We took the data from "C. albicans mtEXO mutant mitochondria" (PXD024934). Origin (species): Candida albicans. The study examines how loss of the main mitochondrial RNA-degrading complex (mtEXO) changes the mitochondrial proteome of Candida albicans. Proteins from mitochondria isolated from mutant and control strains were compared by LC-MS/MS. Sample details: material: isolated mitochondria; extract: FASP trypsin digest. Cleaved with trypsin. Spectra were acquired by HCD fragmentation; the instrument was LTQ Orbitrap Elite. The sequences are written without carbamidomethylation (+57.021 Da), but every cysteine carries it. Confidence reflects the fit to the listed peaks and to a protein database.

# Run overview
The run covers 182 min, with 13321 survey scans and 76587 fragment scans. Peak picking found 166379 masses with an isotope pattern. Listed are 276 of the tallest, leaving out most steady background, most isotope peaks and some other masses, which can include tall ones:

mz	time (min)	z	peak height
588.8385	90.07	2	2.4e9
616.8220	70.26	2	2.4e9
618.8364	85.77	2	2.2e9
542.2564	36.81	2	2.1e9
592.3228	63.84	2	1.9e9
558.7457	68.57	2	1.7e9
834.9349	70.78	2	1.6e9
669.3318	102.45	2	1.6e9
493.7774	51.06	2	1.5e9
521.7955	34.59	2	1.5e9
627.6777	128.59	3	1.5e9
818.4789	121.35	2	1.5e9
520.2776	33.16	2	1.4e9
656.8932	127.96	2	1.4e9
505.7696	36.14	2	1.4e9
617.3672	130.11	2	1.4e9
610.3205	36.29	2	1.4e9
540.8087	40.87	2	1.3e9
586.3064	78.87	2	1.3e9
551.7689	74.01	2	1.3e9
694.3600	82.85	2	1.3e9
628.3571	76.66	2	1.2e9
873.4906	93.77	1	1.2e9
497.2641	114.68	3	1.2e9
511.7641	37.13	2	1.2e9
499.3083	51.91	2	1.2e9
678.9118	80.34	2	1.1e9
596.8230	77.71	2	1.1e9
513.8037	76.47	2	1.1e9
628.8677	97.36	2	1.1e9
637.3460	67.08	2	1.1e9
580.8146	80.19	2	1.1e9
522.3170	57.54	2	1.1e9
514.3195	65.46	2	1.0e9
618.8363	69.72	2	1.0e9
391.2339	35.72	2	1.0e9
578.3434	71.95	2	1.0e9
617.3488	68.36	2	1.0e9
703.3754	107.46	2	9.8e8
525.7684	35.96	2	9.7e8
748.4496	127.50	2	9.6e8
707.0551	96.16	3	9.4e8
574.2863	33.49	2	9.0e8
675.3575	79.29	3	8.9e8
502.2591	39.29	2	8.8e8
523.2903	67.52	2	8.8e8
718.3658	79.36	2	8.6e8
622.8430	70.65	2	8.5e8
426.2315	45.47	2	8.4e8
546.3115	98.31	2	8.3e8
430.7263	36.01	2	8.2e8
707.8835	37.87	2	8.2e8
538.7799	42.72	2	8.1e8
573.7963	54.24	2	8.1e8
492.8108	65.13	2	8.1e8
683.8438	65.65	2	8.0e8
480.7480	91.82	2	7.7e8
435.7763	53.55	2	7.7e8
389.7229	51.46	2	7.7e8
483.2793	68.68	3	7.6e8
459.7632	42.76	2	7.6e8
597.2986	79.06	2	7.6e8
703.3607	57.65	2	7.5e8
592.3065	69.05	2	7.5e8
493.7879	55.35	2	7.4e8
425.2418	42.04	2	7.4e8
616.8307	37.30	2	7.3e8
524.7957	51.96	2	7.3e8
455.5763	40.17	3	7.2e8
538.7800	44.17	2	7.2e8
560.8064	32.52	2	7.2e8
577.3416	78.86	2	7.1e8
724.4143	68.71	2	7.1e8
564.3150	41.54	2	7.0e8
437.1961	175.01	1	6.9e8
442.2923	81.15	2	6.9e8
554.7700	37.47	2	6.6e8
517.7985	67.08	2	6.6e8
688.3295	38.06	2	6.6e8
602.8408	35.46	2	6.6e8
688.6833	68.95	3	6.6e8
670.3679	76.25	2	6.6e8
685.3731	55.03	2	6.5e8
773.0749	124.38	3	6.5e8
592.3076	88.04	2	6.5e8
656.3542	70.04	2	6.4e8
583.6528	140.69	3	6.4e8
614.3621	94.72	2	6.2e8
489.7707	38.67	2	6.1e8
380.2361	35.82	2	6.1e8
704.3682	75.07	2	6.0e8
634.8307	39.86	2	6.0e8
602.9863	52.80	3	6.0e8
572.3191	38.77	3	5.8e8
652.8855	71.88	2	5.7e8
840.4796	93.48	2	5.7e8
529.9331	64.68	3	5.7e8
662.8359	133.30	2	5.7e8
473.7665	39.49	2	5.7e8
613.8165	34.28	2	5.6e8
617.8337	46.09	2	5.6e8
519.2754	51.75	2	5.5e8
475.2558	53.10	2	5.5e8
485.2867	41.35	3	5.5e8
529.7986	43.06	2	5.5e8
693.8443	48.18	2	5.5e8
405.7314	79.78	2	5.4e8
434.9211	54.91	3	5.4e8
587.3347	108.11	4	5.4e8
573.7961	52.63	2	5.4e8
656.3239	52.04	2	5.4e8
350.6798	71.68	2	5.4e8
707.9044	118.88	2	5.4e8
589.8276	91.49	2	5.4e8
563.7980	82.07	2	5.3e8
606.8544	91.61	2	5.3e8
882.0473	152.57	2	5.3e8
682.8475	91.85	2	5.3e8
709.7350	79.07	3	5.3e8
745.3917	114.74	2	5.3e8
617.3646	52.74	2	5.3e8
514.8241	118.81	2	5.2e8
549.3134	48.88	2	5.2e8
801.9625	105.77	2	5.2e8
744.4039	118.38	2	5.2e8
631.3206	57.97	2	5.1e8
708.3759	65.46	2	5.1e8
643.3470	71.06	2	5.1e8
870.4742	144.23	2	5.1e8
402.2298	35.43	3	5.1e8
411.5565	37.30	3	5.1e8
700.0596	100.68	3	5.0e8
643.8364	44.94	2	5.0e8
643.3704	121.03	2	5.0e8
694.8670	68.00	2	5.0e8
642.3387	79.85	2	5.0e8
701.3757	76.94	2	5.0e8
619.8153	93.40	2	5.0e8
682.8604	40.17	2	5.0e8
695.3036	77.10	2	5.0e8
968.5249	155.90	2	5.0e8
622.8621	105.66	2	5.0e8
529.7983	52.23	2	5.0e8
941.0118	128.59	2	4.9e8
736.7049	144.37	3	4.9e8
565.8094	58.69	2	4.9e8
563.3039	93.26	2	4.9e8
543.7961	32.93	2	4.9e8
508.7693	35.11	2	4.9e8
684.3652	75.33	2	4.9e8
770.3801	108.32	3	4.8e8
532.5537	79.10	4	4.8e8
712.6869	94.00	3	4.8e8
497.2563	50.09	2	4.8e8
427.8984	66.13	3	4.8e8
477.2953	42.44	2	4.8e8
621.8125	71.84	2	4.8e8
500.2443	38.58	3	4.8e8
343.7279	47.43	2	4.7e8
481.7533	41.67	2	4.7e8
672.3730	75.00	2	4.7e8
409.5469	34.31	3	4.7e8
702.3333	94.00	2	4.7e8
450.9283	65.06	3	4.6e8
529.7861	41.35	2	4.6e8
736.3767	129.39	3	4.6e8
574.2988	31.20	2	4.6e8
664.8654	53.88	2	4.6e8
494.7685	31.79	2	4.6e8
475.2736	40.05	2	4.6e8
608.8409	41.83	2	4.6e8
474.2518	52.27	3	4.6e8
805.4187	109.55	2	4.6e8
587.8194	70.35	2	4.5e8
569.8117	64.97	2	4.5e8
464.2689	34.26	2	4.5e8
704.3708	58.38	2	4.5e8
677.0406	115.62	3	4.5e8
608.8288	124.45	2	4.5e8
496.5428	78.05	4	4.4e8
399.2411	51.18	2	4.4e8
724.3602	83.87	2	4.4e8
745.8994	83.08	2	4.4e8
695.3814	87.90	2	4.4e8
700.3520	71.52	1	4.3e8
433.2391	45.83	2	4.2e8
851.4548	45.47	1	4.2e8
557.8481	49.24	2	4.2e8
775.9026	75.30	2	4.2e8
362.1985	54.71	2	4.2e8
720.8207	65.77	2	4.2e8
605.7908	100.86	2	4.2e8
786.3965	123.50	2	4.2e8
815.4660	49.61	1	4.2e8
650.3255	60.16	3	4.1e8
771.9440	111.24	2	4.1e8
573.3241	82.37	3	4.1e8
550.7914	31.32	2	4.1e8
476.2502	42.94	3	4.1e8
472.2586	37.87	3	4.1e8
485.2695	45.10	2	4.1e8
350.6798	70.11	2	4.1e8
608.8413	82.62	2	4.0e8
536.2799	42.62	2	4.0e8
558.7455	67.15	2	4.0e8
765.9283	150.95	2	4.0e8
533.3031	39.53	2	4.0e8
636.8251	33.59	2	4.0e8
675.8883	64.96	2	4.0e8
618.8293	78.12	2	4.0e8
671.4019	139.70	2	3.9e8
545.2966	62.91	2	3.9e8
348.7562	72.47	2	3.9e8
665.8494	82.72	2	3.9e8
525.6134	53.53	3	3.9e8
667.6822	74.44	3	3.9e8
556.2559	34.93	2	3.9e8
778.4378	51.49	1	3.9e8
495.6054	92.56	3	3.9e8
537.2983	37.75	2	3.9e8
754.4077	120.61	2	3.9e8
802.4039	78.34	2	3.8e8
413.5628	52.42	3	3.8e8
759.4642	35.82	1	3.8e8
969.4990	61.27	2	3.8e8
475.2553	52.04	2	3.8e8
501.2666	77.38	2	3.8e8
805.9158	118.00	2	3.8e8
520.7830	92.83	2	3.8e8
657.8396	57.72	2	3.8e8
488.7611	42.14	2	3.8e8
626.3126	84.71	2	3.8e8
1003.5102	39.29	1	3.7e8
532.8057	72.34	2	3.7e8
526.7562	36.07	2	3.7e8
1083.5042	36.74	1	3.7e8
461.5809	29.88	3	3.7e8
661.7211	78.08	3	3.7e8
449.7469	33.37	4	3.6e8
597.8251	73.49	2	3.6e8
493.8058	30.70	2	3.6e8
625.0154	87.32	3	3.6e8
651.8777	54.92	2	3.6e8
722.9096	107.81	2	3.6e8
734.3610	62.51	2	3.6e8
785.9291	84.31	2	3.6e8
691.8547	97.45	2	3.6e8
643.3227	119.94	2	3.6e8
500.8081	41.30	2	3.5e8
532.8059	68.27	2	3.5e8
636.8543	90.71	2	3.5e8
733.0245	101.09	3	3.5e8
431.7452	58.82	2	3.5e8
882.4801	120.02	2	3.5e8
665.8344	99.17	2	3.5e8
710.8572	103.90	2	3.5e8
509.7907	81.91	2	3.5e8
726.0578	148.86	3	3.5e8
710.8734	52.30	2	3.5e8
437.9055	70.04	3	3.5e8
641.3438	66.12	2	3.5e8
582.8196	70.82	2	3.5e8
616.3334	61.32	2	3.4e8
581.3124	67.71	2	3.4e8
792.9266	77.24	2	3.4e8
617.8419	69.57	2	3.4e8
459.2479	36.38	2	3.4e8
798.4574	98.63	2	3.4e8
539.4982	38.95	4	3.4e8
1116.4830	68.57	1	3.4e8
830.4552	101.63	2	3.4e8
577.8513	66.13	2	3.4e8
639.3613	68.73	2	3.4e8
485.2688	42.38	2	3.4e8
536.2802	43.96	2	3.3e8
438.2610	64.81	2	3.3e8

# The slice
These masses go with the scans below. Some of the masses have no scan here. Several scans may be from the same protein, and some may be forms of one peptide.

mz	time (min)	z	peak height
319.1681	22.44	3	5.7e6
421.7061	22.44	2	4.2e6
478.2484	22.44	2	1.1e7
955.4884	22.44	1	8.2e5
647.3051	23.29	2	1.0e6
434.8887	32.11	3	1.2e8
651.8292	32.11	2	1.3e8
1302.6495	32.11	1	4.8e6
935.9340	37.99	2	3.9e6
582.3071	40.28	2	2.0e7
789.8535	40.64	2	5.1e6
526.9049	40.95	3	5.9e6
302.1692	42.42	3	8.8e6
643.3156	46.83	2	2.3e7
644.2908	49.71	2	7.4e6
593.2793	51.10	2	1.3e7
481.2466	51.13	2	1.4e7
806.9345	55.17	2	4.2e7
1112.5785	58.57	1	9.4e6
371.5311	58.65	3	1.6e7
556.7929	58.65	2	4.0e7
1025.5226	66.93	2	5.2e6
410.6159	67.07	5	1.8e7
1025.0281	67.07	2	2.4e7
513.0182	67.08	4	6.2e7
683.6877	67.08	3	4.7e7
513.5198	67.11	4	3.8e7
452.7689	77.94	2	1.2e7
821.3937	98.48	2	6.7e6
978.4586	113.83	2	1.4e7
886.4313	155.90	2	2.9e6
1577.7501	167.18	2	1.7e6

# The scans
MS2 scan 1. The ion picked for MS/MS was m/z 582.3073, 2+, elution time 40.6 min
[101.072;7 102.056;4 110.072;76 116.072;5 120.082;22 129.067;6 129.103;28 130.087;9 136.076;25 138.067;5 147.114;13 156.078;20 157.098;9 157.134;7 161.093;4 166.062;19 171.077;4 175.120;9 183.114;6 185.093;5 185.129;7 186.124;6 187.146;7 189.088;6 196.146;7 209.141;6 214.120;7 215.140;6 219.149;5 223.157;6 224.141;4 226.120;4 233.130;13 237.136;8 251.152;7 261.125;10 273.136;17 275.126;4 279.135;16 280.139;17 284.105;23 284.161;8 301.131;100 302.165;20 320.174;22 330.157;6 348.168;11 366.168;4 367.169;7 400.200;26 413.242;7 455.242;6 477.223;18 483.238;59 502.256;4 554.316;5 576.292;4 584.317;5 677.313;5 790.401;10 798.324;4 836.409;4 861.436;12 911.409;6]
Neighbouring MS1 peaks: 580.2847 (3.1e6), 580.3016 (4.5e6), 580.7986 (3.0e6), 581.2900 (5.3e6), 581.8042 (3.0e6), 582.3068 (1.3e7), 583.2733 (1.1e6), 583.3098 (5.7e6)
Matches:
1. STIALEQDASK isolated at M+1 (prob. 90%)
Fragment matches:
m/z 101.07: immonium Q
m/z 102.06: immonium E
m/z 129.10: y1-H2O
m/z 130.09: y1-NH3
m/z 147.11: y1
m/z 161.09: a2
m/z 171.08: b2-H2O
m/z 189.09: b2
m/z 284.16: b3-H2O
m/z 330.16: y6-H2O^2
m/z 677.31: y6
m/z 790.40: y7
m/z 861.44: y8

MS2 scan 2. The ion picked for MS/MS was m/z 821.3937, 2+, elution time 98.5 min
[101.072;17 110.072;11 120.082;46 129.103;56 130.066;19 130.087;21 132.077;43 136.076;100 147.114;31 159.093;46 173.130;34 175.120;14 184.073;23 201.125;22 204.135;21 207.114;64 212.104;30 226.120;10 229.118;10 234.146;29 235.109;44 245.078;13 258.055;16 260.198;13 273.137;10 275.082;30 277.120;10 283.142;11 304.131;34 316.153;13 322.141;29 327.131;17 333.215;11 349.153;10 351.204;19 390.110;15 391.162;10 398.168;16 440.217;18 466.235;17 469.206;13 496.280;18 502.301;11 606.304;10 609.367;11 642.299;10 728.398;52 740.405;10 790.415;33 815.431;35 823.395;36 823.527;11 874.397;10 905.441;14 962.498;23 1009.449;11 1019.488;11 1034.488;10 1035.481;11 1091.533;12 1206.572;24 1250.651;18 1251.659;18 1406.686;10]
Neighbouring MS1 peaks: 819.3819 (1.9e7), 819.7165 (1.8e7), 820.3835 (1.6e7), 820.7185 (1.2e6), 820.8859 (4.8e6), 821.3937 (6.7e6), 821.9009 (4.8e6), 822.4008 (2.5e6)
Matches:
1. AYSLDEFSPENQLK isolated at M+1 (prob. 90%)
Fragment matches:
m/z 101.07: immonium Q
m/z 120.08: immonium F
m/z 129.10: y1-H2O
m/z 130.09: y1-NH3
m/z 136.08: immonium Y
m/z 147.11: y1
m/z 207.11: a2
m/z 235.11: b2
m/z 260.20: y2
m/z 304.13: b3-H2O
m/z 316.15: internal-SLD
m/z 322.14: b3
m/z 469.21: internal-PENQ
m/z 502.30: y4
m/z 728.40: y6
m/z 815.43: y7
m/z 962.50: y8
m/z 1091.53: y9
m/z 1206.57: y10
m/z 1406.69: y12

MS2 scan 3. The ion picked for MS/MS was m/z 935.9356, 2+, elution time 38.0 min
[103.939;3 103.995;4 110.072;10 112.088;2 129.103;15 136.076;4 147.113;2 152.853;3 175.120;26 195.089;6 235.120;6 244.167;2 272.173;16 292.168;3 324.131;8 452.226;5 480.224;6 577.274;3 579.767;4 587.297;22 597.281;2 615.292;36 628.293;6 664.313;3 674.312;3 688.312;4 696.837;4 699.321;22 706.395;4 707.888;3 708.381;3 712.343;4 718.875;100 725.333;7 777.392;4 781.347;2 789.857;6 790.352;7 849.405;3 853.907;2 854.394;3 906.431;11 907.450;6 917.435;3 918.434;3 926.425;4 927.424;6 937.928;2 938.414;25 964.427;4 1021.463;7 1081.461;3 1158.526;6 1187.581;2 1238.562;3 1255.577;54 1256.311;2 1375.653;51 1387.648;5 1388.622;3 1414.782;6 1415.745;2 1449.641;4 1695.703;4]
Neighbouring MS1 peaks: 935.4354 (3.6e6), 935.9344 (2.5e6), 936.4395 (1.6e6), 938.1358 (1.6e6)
Matches:
1. YKEGHPHDELSTWDR isolated at M+1 (prob. 99%)
Fragment matches:
m/z 110.07: immonium H
m/z 112.09: immonium R-NH3
m/z 136.08: immonium Y
m/z 175.12: y1
m/z 292.17: b2
m/z 324.13: internal-EGH
m/z 452.23: internal-KEGH
m/z 577.27: y4
m/z 579.77: y9^2
m/z 587.30: a5
m/z 597.28: b5-H2O
m/z 615.29: b5
m/z 628.29: y10^2
m/z 664.31: y5
m/z 688.31: y11-NH3^2
m/z 712.34: b6
m/z 725.33: y12^2
m/z 777.39: y6
m/z 781.35: y13-NH3^2
m/z 789.86: y13^2
m/z 849.41: b7
m/z 853.91: y14^2
m/z 906.43: y7
m/z 926.43: precursor-H2O^2
m/z 964.43: b8
m/z 1021.46: y8
m/z 1158.53: y9
m/z 1238.56: y10-NH3
m/z 1255.58: y10

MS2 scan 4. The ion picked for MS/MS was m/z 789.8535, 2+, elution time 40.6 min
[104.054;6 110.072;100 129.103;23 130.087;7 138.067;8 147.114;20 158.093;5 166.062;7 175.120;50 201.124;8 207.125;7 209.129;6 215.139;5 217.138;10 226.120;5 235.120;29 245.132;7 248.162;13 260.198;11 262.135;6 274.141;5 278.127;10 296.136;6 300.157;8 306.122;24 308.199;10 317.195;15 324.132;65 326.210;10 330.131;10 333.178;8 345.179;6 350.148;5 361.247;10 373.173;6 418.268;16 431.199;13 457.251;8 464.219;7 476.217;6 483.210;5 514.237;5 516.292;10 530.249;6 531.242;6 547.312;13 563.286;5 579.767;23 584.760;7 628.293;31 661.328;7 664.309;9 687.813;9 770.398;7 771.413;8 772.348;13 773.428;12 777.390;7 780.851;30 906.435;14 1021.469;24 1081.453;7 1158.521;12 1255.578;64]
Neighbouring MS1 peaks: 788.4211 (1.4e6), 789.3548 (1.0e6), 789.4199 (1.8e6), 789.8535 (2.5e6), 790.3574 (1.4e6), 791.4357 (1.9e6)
Matches:
1. EGHPHDELSTWDR (prob. 99%)
Fragment matches:
m/z 110.07: immonium H
m/z 158.09: y1-NH3
m/z 175.12: y1
m/z 201.12: internal-LS
m/z 207.13: internal-HP-CO
m/z 235.12: internal-HP
m/z 296.14: a3
m/z 306.12: b3-H2O
m/z 324.13: b3
m/z 350.15: internal-PHD
m/z 579.77: y9^2
m/z 628.29: y10^2
m/z 664.31: y5
m/z 687.81: y11-H2O^2
m/z 777.39: y6
m/z 780.85: precursor-H2O^2
m/z 906.44: y7
m/z 1021.47: y8
m/z 1158.52: y9
m/z 1255.58: y10

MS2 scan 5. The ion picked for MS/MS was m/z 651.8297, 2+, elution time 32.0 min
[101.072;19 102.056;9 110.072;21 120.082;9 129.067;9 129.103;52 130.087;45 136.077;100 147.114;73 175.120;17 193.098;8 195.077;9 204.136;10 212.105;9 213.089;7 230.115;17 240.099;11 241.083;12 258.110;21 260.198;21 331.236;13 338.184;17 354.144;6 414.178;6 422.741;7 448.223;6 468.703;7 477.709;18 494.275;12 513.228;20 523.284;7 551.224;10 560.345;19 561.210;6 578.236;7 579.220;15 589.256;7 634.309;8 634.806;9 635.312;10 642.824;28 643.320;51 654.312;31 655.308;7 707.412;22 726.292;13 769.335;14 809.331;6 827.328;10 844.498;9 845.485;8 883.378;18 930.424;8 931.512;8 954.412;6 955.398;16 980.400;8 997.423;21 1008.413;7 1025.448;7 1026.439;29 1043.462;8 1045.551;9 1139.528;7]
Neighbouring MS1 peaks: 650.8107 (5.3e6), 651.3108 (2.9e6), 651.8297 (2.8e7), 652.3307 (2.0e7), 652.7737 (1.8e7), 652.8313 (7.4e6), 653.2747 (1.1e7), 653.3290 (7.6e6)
Matches:
1. QENSHFTQAIK (prob. 99%)
Fragment matches:
m/z 101.07: a1
m/z 102.06: immonium E
m/z 110.07: immonium H
m/z 120.08: immonium F
m/z 129.10: y1-H2O
m/z 130.09: y1-NH3
m/z 147.11: y1
m/z 230.12: a2
m/z 240.10: b2-H2O
m/z 241.08: b2-NH3
m/z 258.11: b2
m/z 260.20: y2
m/z 331.24: y3
m/z 354.14: b3-H2O
m/z 422.74: y7^2
m/z 448.22: internal-FTQA
m/z 477.71: b8-H2O^2
m/z 513.23: b9-H2O^2
m/z 523.28: y9^2
m/z 560.35: y5
m/z 578.24: b5-H2O
m/z 579.22: b5-NH3
m/z 642.82: precursor-H2O^2
m/z 643.32: precursor-NH3^2
m/z 707.41: y6
m/z 726.29: b6-NH3
m/z 931.51: y8
m/z 954.41: b8-H2O
m/z 955.40: b8-NH3
m/z 1025.45: b9-H2O
m/z 1026.44: b9-NH3
m/z 1043.46: b9
m/z 1045.55: y9
m/z 1139.53: b10-NH3
Probably mixed in: SGYNNDCGVYR/2 at m/z 652.77, with y1 175.12, y2 338.18, y4 494.28, y6 769.34, y7 883.38, y8 997.42

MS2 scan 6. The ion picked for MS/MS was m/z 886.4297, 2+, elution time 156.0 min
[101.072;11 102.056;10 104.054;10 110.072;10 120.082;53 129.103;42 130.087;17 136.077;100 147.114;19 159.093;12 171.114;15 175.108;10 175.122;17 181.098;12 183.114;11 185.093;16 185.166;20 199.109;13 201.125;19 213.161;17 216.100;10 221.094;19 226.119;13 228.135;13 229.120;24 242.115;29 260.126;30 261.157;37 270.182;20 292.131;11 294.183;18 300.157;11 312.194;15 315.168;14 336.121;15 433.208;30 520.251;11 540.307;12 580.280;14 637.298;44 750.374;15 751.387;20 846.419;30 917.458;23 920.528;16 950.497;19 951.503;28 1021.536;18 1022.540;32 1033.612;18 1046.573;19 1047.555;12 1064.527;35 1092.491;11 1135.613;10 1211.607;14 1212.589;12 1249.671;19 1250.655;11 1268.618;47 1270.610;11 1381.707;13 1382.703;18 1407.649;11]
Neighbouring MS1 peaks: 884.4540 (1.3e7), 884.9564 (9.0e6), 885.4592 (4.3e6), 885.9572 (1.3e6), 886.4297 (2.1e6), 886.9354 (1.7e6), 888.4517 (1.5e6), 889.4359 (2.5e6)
Matches:
1. TTGMLGFFAPTFYYR (prob. 99%)
Fragment matches:
m/z 104.05: immonium M
m/z 120.08: immonium F
m/z 136.08: immonium Y
m/z 175.11: a2
m/z 175.12: y1
m/z 185.09: b2-H2O
m/z 242.12: b3-H2O
m/z 260.13: b3
m/z 846.42: y6
m/z 917.46: y7
m/z 1064.53: y8
m/z 1211.61: y9
m/z 1268.62: y10
m/z 1381.71: y11
m/z 1382.70: y11 M+1

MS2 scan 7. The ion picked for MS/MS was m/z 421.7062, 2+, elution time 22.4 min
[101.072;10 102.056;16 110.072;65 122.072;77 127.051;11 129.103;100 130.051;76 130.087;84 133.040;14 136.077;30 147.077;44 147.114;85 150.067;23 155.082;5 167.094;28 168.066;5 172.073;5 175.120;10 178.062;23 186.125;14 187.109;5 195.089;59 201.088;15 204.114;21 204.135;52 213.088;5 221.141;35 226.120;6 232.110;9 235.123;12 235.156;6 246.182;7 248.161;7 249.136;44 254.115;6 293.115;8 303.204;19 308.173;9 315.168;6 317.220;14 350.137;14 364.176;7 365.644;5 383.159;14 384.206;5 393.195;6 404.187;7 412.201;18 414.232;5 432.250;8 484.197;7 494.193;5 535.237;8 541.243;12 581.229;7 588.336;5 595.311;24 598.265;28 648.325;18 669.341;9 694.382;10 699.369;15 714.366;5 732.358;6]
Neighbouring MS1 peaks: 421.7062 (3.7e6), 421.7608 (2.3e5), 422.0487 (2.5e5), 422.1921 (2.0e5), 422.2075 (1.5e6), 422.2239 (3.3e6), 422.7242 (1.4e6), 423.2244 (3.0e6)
Matches:
1. GHLDSEGK (prob. 98%)
Fragment matches:
m/z 102.06: immonium E
m/z 110.07: immonium H
m/z 129.10: y1-H2O
m/z 130.09: y1-NH3
m/z 147.11: y1
m/z 167.09: a2
m/z 186.13: y2-H2O
m/z 187.11: y2-NH3
m/z 195.09: b2
m/z 204.14: y2
m/z 308.17: b3
m/z 315.17: y3-H2O
m/z 393.20: y7^2
m/z 535.24: y5
m/z 648.33: y6

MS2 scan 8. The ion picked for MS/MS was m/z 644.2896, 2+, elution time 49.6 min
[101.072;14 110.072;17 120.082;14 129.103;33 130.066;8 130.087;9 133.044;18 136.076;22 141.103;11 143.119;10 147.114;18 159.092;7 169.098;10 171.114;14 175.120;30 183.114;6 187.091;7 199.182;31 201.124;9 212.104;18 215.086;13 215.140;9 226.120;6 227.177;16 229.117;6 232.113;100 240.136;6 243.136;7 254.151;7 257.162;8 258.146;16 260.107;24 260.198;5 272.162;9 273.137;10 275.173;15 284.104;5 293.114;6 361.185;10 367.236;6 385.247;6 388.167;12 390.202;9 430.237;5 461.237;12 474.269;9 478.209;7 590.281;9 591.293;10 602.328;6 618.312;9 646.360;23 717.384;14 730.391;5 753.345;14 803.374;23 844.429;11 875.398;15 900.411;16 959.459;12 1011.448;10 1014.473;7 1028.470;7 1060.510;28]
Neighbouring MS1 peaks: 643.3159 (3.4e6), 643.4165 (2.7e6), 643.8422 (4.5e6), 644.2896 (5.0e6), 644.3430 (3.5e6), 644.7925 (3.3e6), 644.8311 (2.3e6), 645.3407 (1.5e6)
Matches:
1. CVQFYEADQK (prob. 99%)
Fragment matches:
m/z 101.07: immonium Q
m/z 120.08: immonium F
m/z 129.10: y1-H2O
m/z 130.09: y1-NH3
m/z 133.04: a1
m/z 136.08: immonium Y
m/z 147.11: y1
m/z 232.11: a2
m/z 257.16: y2-H2O
m/z 258.15: y2-NH3
m/z 260.11: b2
m/z 275.17: y2
m/z 388.17: b3
m/z 390.20: y3
m/z 461.24: y4
m/z 590.28: y5
m/z 753.35: y6
m/z 900.41: y7
m/z 1011.45: y8-NH3
m/z 1028.47: y8

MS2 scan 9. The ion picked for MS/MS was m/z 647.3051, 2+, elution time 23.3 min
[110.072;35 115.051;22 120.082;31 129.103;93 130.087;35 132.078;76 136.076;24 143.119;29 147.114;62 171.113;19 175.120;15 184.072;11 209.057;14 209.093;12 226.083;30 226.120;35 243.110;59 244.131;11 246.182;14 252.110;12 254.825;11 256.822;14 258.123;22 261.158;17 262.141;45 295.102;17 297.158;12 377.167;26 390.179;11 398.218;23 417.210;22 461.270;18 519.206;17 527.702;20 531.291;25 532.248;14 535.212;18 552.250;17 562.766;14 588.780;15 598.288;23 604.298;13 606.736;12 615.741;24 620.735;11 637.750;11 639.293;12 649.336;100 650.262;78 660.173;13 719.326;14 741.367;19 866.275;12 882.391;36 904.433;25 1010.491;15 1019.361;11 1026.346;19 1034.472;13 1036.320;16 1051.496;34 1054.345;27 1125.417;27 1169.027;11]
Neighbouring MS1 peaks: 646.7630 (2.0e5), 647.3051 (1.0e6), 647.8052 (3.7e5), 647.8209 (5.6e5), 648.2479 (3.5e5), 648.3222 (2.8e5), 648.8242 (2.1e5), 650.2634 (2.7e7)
Matches:
1. NQFYTNQHNK (prob. 99%)
Fragment matches:
m/z 110.07: immonium H
m/z 120.08: immonium F
m/z 129.10: y1-H2O
m/z 130.09: y1-NH3
m/z 136.08: immonium Y
m/z 147.11: y1
m/z 226.08: b2-NH3
m/z 243.11: b2
m/z 244.13: y2-NH3
m/z 261.16: y2
m/z 390.18: b3
m/z 398.22: y3
m/z 741.37: y6
m/z 904.43: y7
m/z 1034.47: y8-NH3
m/z 1051.50: y8

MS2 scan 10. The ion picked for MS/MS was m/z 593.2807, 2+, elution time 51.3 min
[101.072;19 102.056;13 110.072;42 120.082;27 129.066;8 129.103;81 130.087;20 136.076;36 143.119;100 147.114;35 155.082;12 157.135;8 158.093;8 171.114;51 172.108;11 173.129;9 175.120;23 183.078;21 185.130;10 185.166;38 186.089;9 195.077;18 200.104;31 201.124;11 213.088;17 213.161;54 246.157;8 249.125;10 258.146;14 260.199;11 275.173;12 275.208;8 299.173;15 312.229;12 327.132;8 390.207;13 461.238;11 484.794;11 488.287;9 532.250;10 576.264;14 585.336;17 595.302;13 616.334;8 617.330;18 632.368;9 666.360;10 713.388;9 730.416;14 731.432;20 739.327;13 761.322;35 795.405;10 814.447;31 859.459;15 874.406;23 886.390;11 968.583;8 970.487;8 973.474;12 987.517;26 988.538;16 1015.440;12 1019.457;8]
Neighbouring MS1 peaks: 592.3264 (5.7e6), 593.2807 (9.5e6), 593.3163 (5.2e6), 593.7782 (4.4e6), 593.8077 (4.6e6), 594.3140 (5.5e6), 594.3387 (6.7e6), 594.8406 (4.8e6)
Matches:
1. AVEFYDADQK (prob. 99%)
Fragment matches:
m/z 101.07: immonium Q
m/z 102.06: immonium E
m/z 120.08: immonium F
m/z 129.10: y1-H2O
m/z 130.09: y1-NH3
m/z 136.08: immonium Y
m/z 143.12: a2
m/z 147.11: y1
m/z 171.11: b2
m/z 258.15: y2-NH3
m/z 275.17: y2
m/z 461.24: y4
m/z 576.26: y5
m/z 739.33: y6
m/z 886.39: y7
m/z 1015.44: y8
Probably mixed in: VLVLGGDGDNAR/2 at m/z 593.32, with y1 175.12, b2 213.16, y2 246.16, b3 312.23, y5 532.25, y8 761.32, y9 874.41, y10 973.47

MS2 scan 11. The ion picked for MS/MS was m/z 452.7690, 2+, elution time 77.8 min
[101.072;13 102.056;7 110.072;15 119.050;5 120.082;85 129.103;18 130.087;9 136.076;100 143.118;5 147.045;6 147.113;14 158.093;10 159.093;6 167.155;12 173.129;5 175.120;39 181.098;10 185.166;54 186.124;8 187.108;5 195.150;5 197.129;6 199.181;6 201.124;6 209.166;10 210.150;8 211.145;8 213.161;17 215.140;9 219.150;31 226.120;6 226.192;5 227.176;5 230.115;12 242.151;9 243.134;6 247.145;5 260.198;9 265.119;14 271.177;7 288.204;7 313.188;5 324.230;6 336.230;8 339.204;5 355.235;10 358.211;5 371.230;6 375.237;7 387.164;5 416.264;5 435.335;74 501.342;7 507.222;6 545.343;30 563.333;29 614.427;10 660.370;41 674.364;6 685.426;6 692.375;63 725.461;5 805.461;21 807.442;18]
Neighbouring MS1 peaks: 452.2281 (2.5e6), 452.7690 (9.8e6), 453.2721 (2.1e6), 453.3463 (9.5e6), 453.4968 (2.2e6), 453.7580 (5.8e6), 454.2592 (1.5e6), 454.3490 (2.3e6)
Matches:
1. VLEFQIR (prob. 99%)
Fragment matches:
m/z 101.07: immonium Q
m/z 102.06: immonium E
m/z 120.08: immonium F
m/z 158.09: y1-NH3
m/z 175.12: y1
m/z 185.17: a2
m/z 195.15: b2-H2O
m/z 213.16: b2
m/z 271.18: y2-NH3
m/z 288.20: y2
m/z 416.26: y3
m/z 563.33: y4
m/z 674.36: y5-H2O
m/z 692.38: y5
m/z 805.46: y6

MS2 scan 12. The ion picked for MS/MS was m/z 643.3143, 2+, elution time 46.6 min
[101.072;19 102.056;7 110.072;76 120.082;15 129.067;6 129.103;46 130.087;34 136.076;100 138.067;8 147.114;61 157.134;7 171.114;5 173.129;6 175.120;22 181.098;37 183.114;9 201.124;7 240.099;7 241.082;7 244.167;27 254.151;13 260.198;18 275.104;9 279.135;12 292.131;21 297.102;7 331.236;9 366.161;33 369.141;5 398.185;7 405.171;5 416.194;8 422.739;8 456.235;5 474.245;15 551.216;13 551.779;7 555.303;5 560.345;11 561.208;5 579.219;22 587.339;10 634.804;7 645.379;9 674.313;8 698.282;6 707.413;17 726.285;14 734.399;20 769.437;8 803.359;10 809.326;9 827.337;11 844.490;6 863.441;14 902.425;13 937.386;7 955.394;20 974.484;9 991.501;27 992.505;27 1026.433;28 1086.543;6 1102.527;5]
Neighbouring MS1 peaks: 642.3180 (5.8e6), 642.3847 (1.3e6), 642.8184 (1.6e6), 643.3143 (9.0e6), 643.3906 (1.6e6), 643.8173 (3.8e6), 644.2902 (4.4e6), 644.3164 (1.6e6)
Compared with scan 5, this peptide measures about 17.03 Da lighter. The peaks in common include that scan's y1, y2, y3, y5, y6 and y7^2. Moved by the same mass: that scan's b2 to 241.08, b9 to 1026.43.
Matches:
1. [Gln->pyro-Glu]-QENSHFTQAIK (prob. 99%)
Fragment matches:
m/z 101.07: immonium Q
m/z 102.06: immonium E
m/z 110.07: immonium H
m/z 120.08: immonium F
m/z 129.10: y1-H2O
m/z 130.09: y1-NH3
m/z 147.11: y1
m/z 241.08: b2
m/z 260.20: y2
m/z 331.24: y3
m/z 405.17: b7-H2O^2
m/z 422.74: y7^2
m/z 560.35: y5
m/z 561.21: b5-H2O
m/z 579.22: b5
m/z 634.80: precursor-NH3^2
m/z 707.41: y6
m/z 726.29: b6
m/z 809.33: b7-H2O
m/z 827.34: b7
m/z 937.39: b8-H2O
m/z 955.39: b8
m/z 1026.43: b9

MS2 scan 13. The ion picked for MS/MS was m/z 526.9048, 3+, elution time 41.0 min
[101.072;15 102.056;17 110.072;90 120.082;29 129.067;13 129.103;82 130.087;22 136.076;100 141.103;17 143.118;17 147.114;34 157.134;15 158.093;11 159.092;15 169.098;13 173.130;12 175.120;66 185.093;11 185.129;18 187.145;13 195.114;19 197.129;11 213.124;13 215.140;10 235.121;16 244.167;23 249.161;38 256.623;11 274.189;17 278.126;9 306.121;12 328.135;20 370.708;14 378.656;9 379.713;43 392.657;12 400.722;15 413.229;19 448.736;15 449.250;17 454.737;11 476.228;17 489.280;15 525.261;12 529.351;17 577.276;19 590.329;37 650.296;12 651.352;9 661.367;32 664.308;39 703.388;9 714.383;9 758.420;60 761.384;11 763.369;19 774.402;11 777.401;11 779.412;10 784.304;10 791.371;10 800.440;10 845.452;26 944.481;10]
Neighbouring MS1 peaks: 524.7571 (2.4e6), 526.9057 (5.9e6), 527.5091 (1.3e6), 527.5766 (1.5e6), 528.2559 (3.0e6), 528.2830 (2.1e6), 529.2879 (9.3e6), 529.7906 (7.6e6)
Same neutral mass as scan 4, in a different charge state and at about the same time. Shared peaks include that scan's y1, y5 and y6.
Matches:
1. EGHPHDELSTWDR (prob. 90%)
Fragment matches:
m/z 102.06: a1
m/z 110.07: immonium H
m/z 158.09: y1-NH3
m/z 159.09: immonium W
m/z 175.12: y1
m/z 306.12: b3-H2O
m/z 328.14: b6-H2O^2
m/z 392.66: b7-H2O^2
m/z 476.23: y3
m/z 577.28: y4
m/z 664.31: y5
m/z 777.40: y6
m/z 784.30: b7-H2O

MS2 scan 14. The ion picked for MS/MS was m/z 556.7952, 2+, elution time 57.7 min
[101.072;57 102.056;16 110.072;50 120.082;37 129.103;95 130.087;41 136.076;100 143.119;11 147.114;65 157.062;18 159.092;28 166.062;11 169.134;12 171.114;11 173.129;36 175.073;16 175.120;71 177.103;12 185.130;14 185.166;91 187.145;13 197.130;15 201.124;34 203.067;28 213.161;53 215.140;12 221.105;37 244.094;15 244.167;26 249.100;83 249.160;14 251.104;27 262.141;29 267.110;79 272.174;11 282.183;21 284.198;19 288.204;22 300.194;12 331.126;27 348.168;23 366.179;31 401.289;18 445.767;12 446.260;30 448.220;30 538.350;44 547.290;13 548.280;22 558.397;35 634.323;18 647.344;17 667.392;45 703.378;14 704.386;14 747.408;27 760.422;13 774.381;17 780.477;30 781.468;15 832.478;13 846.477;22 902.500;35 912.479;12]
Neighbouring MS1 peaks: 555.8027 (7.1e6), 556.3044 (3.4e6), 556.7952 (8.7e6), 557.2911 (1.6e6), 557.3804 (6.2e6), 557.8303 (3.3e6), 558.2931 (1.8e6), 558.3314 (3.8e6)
Matches:
1. EHVLSVWDK (prob. 99%)
Fragment matches:
m/z 102.06: a1
m/z 110.07: immonium H
m/z 129.10: y1-H2O
m/z 130.09: y1-NH3
m/z 147.11: y1
m/z 159.09: immonium W
m/z 249.10: b2-H2O
m/z 262.14: y2
m/z 267.11: b2
m/z 282.18: internal-VLS-H2O
m/z 300.19: internal-VLS
m/z 348.17: b3-H2O
m/z 366.18: b3
m/z 448.22: y3
m/z 547.29: y4
m/z 548.28: precursor-NH3^2
m/z 634.32: y5
m/z 747.41: y6
m/z 846.48: y7
Probably mixed in: SDQLEHILR/2 at m/z 555.80, with y1 175.12, b2 203.07, y2 288.20, b3 331.13, y3 401.29, y4 538.35, y5 667.39, y6 780.48

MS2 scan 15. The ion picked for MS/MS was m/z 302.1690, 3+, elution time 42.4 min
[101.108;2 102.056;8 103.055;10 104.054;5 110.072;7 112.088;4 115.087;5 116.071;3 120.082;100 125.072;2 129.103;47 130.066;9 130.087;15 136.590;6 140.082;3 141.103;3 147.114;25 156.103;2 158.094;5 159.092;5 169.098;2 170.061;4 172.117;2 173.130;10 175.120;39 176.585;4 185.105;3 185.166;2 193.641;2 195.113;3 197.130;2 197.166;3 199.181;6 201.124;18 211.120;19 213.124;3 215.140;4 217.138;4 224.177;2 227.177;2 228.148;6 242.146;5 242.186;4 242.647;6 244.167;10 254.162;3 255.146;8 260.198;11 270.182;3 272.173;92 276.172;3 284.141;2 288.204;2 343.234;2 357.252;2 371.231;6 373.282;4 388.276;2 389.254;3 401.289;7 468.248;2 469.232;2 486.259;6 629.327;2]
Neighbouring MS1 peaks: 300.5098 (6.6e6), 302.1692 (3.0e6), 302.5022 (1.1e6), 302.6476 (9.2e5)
Matches:
1. FKLEDPR (prob. 80%)
Fragment matches:
m/z 101.11: immonium K
m/z 102.06: immonium E
m/z 112.09: immonium R-NH3
m/z 120.08: immonium F
m/z 136.59: y2^2
m/z 158.09: y1-NH3
m/z 175.12: y1
m/z 242.19: internal-KL
m/z 254.16: y2-H2O
m/z 255.15: y2-NH3
m/z 272.17: y2
m/z 276.17: b2
m/z 371.23: internal-KLE
m/z 389.25: b3
m/z 486.26: internal-KLED
m/z 629.33: y5

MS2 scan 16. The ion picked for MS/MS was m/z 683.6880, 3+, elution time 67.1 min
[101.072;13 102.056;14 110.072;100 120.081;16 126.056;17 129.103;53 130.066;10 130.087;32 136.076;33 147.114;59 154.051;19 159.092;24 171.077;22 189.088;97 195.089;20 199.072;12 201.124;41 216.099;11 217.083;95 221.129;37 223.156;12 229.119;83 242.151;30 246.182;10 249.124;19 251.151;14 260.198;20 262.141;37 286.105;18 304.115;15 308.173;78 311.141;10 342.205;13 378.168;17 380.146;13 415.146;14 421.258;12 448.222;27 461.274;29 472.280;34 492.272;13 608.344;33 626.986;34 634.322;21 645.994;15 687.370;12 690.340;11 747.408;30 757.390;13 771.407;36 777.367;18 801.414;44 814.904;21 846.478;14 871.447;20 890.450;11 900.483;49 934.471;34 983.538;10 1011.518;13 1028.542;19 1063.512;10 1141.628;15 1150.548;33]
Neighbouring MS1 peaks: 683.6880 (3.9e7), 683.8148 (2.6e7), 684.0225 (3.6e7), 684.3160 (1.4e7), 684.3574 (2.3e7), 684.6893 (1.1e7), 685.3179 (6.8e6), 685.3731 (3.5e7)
Relative to scan 14, the neutral mass is about 936.47 Da heavier. Shared peaks include scan 14's y1, y2, y3, y5, y6 and y7.
Matches:
1. LGHLDSEGKEHVLSVWDK (prob. 99%)
Fragment matches:
m/z 102.06: immonium E
m/z 110.07: immonium H
m/z 129.10: y1-H2O
m/z 130.09: y1-NH3
m/z 147.11: y1
m/z 159.09: immonium W
m/z 216.10: y3-NH3^2
m/z 262.14: y2
m/z 308.17: b3
m/z 421.26: b4
m/z 448.22: y3
m/z 492.27: y8^2
m/z 626.99: y16^3
m/z 634.32: y5
m/z 645.99: y17^3
m/z 747.41: y6
m/z 757.39: y13^2
m/z 801.41: b15^2
m/z 814.90: y14^2
m/z 846.48: y7
m/z 871.45: y15^2
m/z 983.54: y8
Probably mixed in: SESEYYFSQVK/2 at m/z 683.82, with b2 217.08, y2 246.18, b3 304.12, y4 461.27, y5 608.34, y6 771.41, y7 934.47, y8 1063.51, y9 1150.55

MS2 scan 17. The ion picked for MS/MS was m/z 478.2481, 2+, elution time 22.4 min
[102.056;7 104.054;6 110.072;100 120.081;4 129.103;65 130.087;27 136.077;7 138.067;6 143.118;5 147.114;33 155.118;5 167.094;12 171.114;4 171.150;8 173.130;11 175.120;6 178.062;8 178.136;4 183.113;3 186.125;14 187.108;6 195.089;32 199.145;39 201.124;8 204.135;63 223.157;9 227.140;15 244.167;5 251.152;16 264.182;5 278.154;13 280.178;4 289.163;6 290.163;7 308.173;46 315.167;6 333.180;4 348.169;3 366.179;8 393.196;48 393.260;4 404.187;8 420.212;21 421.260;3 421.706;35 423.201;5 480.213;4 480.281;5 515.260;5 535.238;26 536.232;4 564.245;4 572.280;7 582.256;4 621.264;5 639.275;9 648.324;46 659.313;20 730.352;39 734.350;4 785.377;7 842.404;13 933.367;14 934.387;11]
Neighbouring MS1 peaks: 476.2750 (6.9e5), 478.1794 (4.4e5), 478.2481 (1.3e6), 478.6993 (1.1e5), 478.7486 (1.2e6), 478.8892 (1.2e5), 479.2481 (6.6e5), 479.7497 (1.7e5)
Against scan 7, the neutral mass is about 113.08 Da heavier. The two peak together, so the shorter may have broken off the longer in the ion source. The peaks in common include that scan's y1, y2, y5, y6 and y7^2. Shifted by that mass: scan 7's b2 to 308.17 (b3 here), b3 to 421.26 (b4 here).
Matches:
1. LGHLDSEGK (prob. 99%)
Fragment matches:
m/z 102.06: immonium E
m/z 110.07: immonium H
m/z 129.10: y1-H2O
m/z 130.09: y1-NH3
m/z 143.12: a2
m/z 147.11: y1
m/z 167.09: internal-GH-CO
m/z 171.11: b2
m/z 186.13: y2-H2O
m/z 187.11: y2-NH3
m/z 195.09: internal-GH
m/z 204.14: y2
m/z 223.16: internal-HL-CO
m/z 251.15: internal-HL
m/z 280.18: a3
m/z 290.16: b3-H2O
m/z 308.17: b3
m/z 315.17: y3-H2O
m/z 333.18: y3
m/z 366.18: internal-HLD
m/z 393.20: y7^2
m/z 393.26: a4
m/z 420.21: y4
m/z 421.26: b4
m/z 421.71: y8^2
m/z 423.20: internal-GHLD
m/z 535.24: y5
m/z 648.32: y6
m/z 734.35: b7-H2O
m/z 785.38: y7
m/z 842.40: y8

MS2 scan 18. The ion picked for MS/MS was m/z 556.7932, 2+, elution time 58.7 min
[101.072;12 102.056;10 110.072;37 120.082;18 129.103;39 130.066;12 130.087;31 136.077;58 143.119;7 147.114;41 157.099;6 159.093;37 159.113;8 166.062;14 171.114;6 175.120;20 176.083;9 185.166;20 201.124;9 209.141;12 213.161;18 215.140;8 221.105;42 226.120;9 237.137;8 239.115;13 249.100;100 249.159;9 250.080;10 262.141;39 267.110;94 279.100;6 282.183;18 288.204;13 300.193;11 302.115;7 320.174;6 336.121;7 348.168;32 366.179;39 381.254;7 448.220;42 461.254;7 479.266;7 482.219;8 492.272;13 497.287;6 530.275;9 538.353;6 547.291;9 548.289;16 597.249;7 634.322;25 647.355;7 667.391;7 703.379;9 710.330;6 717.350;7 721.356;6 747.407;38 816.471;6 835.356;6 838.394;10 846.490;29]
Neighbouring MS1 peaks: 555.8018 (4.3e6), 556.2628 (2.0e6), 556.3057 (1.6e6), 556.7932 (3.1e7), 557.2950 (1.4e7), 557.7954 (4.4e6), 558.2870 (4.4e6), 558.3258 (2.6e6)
The same precursor as scan 14. The peaks in common include scan 14's b2, b3, y1, y2, y3, y4, y5 and y6.
Matches:
1. EHVLSVWDK (prob. 99%)
Fragment matches:
m/z 102.06: a1
m/z 110.07: immonium H
m/z 129.10: y1-H2O
m/z 130.09: y1-NH3
m/z 147.11: y1
m/z 159.09: immonium W
m/z 185.17: internal-VL-CO
m/z 201.12: internal-LS
m/z 209.14: internal-HV-CO
m/z 213.16: internal-VL
m/z 237.14: internal-HV
m/z 239.12: a2
m/z 249.10: b2-H2O
m/z 262.14: y2
m/z 267.11: b2
m/z 282.18: internal-VLS-H2O
m/z 300.19: internal-VLS
m/z 302.12: internal-WD
m/z 348.17: b3-H2O
m/z 366.18: b3
m/z 448.22: y3
m/z 461.25: b4-H2O
m/z 479.27: b4
m/z 492.27: y8^2
m/z 547.29: y4
m/z 548.29: b5-H2O
m/z 634.32: y5
m/z 647.36: b6-H2O
m/z 747.41: y6

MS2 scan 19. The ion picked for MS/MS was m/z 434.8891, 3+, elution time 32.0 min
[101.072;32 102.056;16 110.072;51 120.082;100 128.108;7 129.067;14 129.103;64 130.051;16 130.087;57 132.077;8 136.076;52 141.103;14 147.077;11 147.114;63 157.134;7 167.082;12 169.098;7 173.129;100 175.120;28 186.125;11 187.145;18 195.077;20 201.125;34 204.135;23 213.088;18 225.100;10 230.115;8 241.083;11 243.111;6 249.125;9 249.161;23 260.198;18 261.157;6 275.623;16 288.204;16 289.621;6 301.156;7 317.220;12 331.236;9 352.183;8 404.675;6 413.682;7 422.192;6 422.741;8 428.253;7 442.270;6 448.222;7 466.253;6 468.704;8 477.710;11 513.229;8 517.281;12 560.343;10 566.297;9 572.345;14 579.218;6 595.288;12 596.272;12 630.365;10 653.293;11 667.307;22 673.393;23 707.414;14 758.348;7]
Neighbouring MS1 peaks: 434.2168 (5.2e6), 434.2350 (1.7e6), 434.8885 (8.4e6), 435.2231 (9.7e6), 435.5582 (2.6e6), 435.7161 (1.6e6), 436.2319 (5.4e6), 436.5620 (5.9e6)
The same neutral mass as scan 5, in a different charge state and at about the same time. The peaks in common include that scan's y1, y2, y3, y5, y6 and y7^2.
Matches:
1. QENSHFTQAIK (prob. 99%)
Fragment matches:
m/z 101.07: a1
m/z 102.06: immonium E
m/z 110.07: immonium H
m/z 120.08: immonium F
m/z 129.10: y1-H2O
m/z 130.09: y1-NH3
m/z 147.11: y1
m/z 230.12: a2
m/z 241.08: b2-NH3
m/z 260.20: y2
m/z 289.62: b5-H2O^2
m/z 331.24: y3
m/z 413.68: b7-H2O^2
m/z 422.74: y7^2
m/z 442.27: y4-NH3
m/z 448.22: internal-FTQA
m/z 466.25: y8^2
m/z 477.71: b8-H2O^2
m/z 513.23: b9-H2O^2
m/z 560.34: y5
m/z 579.22: b5-NH3
m/z 707.41: y6

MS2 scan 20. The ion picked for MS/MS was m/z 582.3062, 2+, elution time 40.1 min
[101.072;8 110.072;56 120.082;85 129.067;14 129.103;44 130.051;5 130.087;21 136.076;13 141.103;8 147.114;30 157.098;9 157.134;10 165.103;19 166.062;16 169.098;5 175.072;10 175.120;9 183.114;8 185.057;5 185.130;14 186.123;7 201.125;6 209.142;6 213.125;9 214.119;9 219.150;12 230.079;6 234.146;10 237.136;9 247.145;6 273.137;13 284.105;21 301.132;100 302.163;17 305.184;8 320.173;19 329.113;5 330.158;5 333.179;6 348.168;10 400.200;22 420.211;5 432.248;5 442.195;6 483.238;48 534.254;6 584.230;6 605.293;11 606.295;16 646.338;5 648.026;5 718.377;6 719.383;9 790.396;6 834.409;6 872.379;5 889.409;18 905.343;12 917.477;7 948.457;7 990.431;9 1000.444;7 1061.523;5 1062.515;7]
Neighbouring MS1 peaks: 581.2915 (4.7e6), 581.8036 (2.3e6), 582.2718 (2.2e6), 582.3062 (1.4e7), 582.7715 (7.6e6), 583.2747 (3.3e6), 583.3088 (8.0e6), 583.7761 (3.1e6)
Matches:
1. STIALEQDASK isolated at M+1 (prob. 80%)
Fragment matches:
m/z 101.07: immonium Q
m/z 129.10: y1-H2O
m/z 130.09: y1-NH3
m/z 147.11: y1
m/z 234.15: y2
m/z 305.18: y3
m/z 330.16: y6-H2O^2
m/z 420.21: y4
m/z 790.40: y7

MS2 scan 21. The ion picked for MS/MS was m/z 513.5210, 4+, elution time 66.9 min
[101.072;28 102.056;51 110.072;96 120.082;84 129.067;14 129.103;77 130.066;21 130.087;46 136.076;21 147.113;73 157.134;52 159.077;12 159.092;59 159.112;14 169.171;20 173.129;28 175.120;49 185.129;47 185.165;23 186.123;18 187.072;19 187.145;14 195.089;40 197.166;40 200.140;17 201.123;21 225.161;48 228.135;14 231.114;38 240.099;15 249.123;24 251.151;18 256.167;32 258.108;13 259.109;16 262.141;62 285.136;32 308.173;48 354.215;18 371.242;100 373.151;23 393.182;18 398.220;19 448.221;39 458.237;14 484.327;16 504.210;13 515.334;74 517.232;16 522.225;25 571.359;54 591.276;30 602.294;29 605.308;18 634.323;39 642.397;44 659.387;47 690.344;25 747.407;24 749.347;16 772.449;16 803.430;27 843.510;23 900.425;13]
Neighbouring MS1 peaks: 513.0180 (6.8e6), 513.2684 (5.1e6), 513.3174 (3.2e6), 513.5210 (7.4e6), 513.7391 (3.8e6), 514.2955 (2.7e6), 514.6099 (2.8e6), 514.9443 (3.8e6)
Matches:
1. LGHLDSEGKEHVLSVWDK isolated at M+2 (prob. 90%)
Fragment matches:
m/z 102.06: immonium E
m/z 110.07: immonium H
m/z 129.10: y1-H2O
m/z 130.09: y1-NH3
m/z 147.11: y1
m/z 159.09: immonium W
m/z 262.14: y2
m/z 308.17: b3
m/z 448.22: y3
m/z 602.29: b11^2
m/z 605.31: b6-H2O
m/z 634.32: y5
m/z 747.41: y6

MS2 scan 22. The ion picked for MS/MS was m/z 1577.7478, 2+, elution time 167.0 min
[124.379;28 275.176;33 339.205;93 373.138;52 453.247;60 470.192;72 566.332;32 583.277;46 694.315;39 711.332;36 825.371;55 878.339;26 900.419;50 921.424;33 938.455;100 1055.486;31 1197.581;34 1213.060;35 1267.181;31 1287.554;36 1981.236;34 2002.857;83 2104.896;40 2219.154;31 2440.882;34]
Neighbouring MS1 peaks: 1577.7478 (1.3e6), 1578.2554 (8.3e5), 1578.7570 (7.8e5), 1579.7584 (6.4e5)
Matches:
1. [Acetyl]-SENPLQNILTPSQFQQCVQFYEADQK (prob. 90%)
Fragment matches:
m/z 275.18: y2
m/z 339.21: internal-PLQ
m/z 373.14: b3
m/z 453.25: internal-NPLQ
m/z 470.19: b4
m/z 566.33: internal-PLQNI
m/z 583.28: b5
m/z 694.32: b6-NH3
m/z 711.33: b6
m/z 825.37: b7
m/z 900.42: y7
m/z 921.42: b8-NH3
m/z 938.46: b8
m/z 1287.55: y10
m/z 2002.86: y16

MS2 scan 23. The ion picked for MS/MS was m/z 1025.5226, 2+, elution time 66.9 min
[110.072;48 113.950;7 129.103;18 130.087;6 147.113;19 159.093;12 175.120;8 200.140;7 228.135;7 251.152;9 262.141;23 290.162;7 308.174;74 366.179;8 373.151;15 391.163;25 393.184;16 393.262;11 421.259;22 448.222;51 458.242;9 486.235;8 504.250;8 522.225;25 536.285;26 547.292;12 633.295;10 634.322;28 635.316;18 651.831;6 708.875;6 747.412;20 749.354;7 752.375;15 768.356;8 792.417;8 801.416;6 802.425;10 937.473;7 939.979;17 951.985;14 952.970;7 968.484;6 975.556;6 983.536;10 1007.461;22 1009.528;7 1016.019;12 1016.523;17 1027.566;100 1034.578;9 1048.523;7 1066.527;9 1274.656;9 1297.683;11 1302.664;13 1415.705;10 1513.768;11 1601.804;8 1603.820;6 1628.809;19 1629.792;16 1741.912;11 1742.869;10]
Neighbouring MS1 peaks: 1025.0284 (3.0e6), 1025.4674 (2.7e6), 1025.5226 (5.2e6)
Matches:
1. LGHLDSEGKEHVLSVWDK isolated at M+1 (prob. 90%)
Fragment matches:
m/z 110.07: immonium H
m/z 129.10: y1-H2O
m/z 130.09: y1-NH3
m/z 147.11: y1
m/z 159.09: immonium W
m/z 251.15: internal-HL
m/z 262.14: y2
m/z 290.16: b3-H2O
m/z 308.17: b3
m/z 366.18: internal-HLD
m/z 393.26: a4
m/z 421.26: b4
m/z 448.22: y3
m/z 536.29: b5
m/z 547.29: y4
m/z 634.32: y5
m/z 651.83: b12^2
m/z 747.41: y6
m/z 752.38: b7
m/z 792.42: b15-H2O^2
m/z 801.42: b15^2
m/z 937.47: b9
m/z 939.98: y16^2
m/z 951.99: b17^2
m/z 968.48: y17^2
m/z 983.54: y8
m/z 1016.02: precursor-H2O^2
m/z 1016.52: precursor-NH3^2
m/z 1048.52: b10-H2O
m/z 1066.53: b10
m/z 1274.66: a12
m/z 1297.68: y11
m/z 1302.66: b12
m/z 1513.77: y13
m/z 1628.81: y14
m/z 1741.91: y15

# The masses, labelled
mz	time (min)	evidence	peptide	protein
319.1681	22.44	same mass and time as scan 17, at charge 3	LGHLDSEGK	Uncharacterized protein (A0A8H6F3W9)
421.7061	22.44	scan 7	GHLDSEGK	Uncharacterized protein (A0A8H6F3W9)
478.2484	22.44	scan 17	LGHLDSEGK	Uncharacterized protein (A0A8H6F3W9)
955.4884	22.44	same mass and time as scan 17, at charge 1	LGHLDSEGK	Uncharacterized protein (A0A8H6F3W9)
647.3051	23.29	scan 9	NQFYTNQHNK	Uncharacterized protein (A0A8H6F3W9)
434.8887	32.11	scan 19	QENSHFTQAIK	a variant or close relative of Uncharacterized protein (A0A8H6F3W9)
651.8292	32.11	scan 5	QENSHFTQAIK	a variant or close relative of Uncharacterized protein (A0A8H6F3W9)
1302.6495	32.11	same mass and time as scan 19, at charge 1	QENSHFTQAIK	a variant or close relative of Uncharacterized protein (A0A8H6F3W9)
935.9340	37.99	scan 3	YKEGHPHDELSTWDR isolated at M+1	Uncharacterized protein (A0A8H6F3W9)
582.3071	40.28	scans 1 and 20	STIALEQDASK isolated at M+1	Uncharacterized protein (A0A8H6F3W9)
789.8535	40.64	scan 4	EGHPHDELSTWDR	Uncharacterized protein (A0A8H6F3W9)
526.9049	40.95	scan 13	EGHPHDELSTWDR	Uncharacterized protein (A0A8H6F3W9)
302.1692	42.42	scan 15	FKLEDPR (uncertain)	Uncharacterized protein (A0A8H6F3W9), if the peptide is right
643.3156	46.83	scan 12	[Gln->pyro-Glu]-QENSHFTQAIK	a variant or close relative of Uncharacterized protein (A0A8H6F3W9)
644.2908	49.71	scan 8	CVQFYEADQK	Uncharacterized protein (A0A8H6F3W9)
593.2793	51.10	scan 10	AVEFYDADQK	a variant or close relative of Uncharacterized protein (A0A8H6F3W9)
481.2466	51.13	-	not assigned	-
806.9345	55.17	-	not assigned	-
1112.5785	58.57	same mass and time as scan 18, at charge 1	EHVLSVWDK	Uncharacterized protein (A0A8H6F3W9)
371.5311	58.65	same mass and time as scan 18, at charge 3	EHVLSVWDK	Uncharacterized protein (A0A8H6F3W9)
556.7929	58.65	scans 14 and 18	EHVLSVWDK	Uncharacterized protein (A0A8H6F3W9)
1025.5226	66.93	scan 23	LGHLDSEGKEHVLSVWDK isolated at M+1	Uncharacterized protein (A0A8H6F3W9)
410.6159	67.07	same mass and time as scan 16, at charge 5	LGHLDSEGKEHVLSVWDK	Uncharacterized protein (A0A8H6F3W9)
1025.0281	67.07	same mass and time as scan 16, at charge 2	LGHLDSEGKEHVLSVWDK	Uncharacterized protein (A0A8H6F3W9)
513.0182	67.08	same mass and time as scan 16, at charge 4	LGHLDSEGKEHVLSVWDK	Uncharacterized protein (A0A8H6F3W9)
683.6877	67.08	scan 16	LGHLDSEGKEHVLSVWDK	Uncharacterized protein (A0A8H6F3W9)
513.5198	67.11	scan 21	LGHLDSEGKEHVLSVWDK isolated at M+2	Uncharacterized protein (A0A8H6F3W9)
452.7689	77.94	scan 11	VLEFQIR	Uncharacterized protein (A0A8H6F3W9)
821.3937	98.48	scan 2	AYSLDEFSPENQLK isolated at M+1	Uncharacterized protein (A0A8H6F3W9)
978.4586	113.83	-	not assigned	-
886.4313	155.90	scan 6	TTGMLGFFAPTFYYR	Uncharacterized protein (A0A8H6F3W9)
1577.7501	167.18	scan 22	[Acetyl]-SENPLQNILTPSQFQQCVQFYEADQK	Uncharacterized protein (A0A8H6F3W9)

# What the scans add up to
- Scans 1, 2, 3, 4, 5, 6, 7, 8, 9, 10, 11, 12, 13, 14, 16, 17, 18, 19, 21, 22 and 23: 15 peptides of Uncharacterized protein (FOB64_003662, A0A8H6F3W9) or of its close relatives. Scans 15 and 20 may belong here too.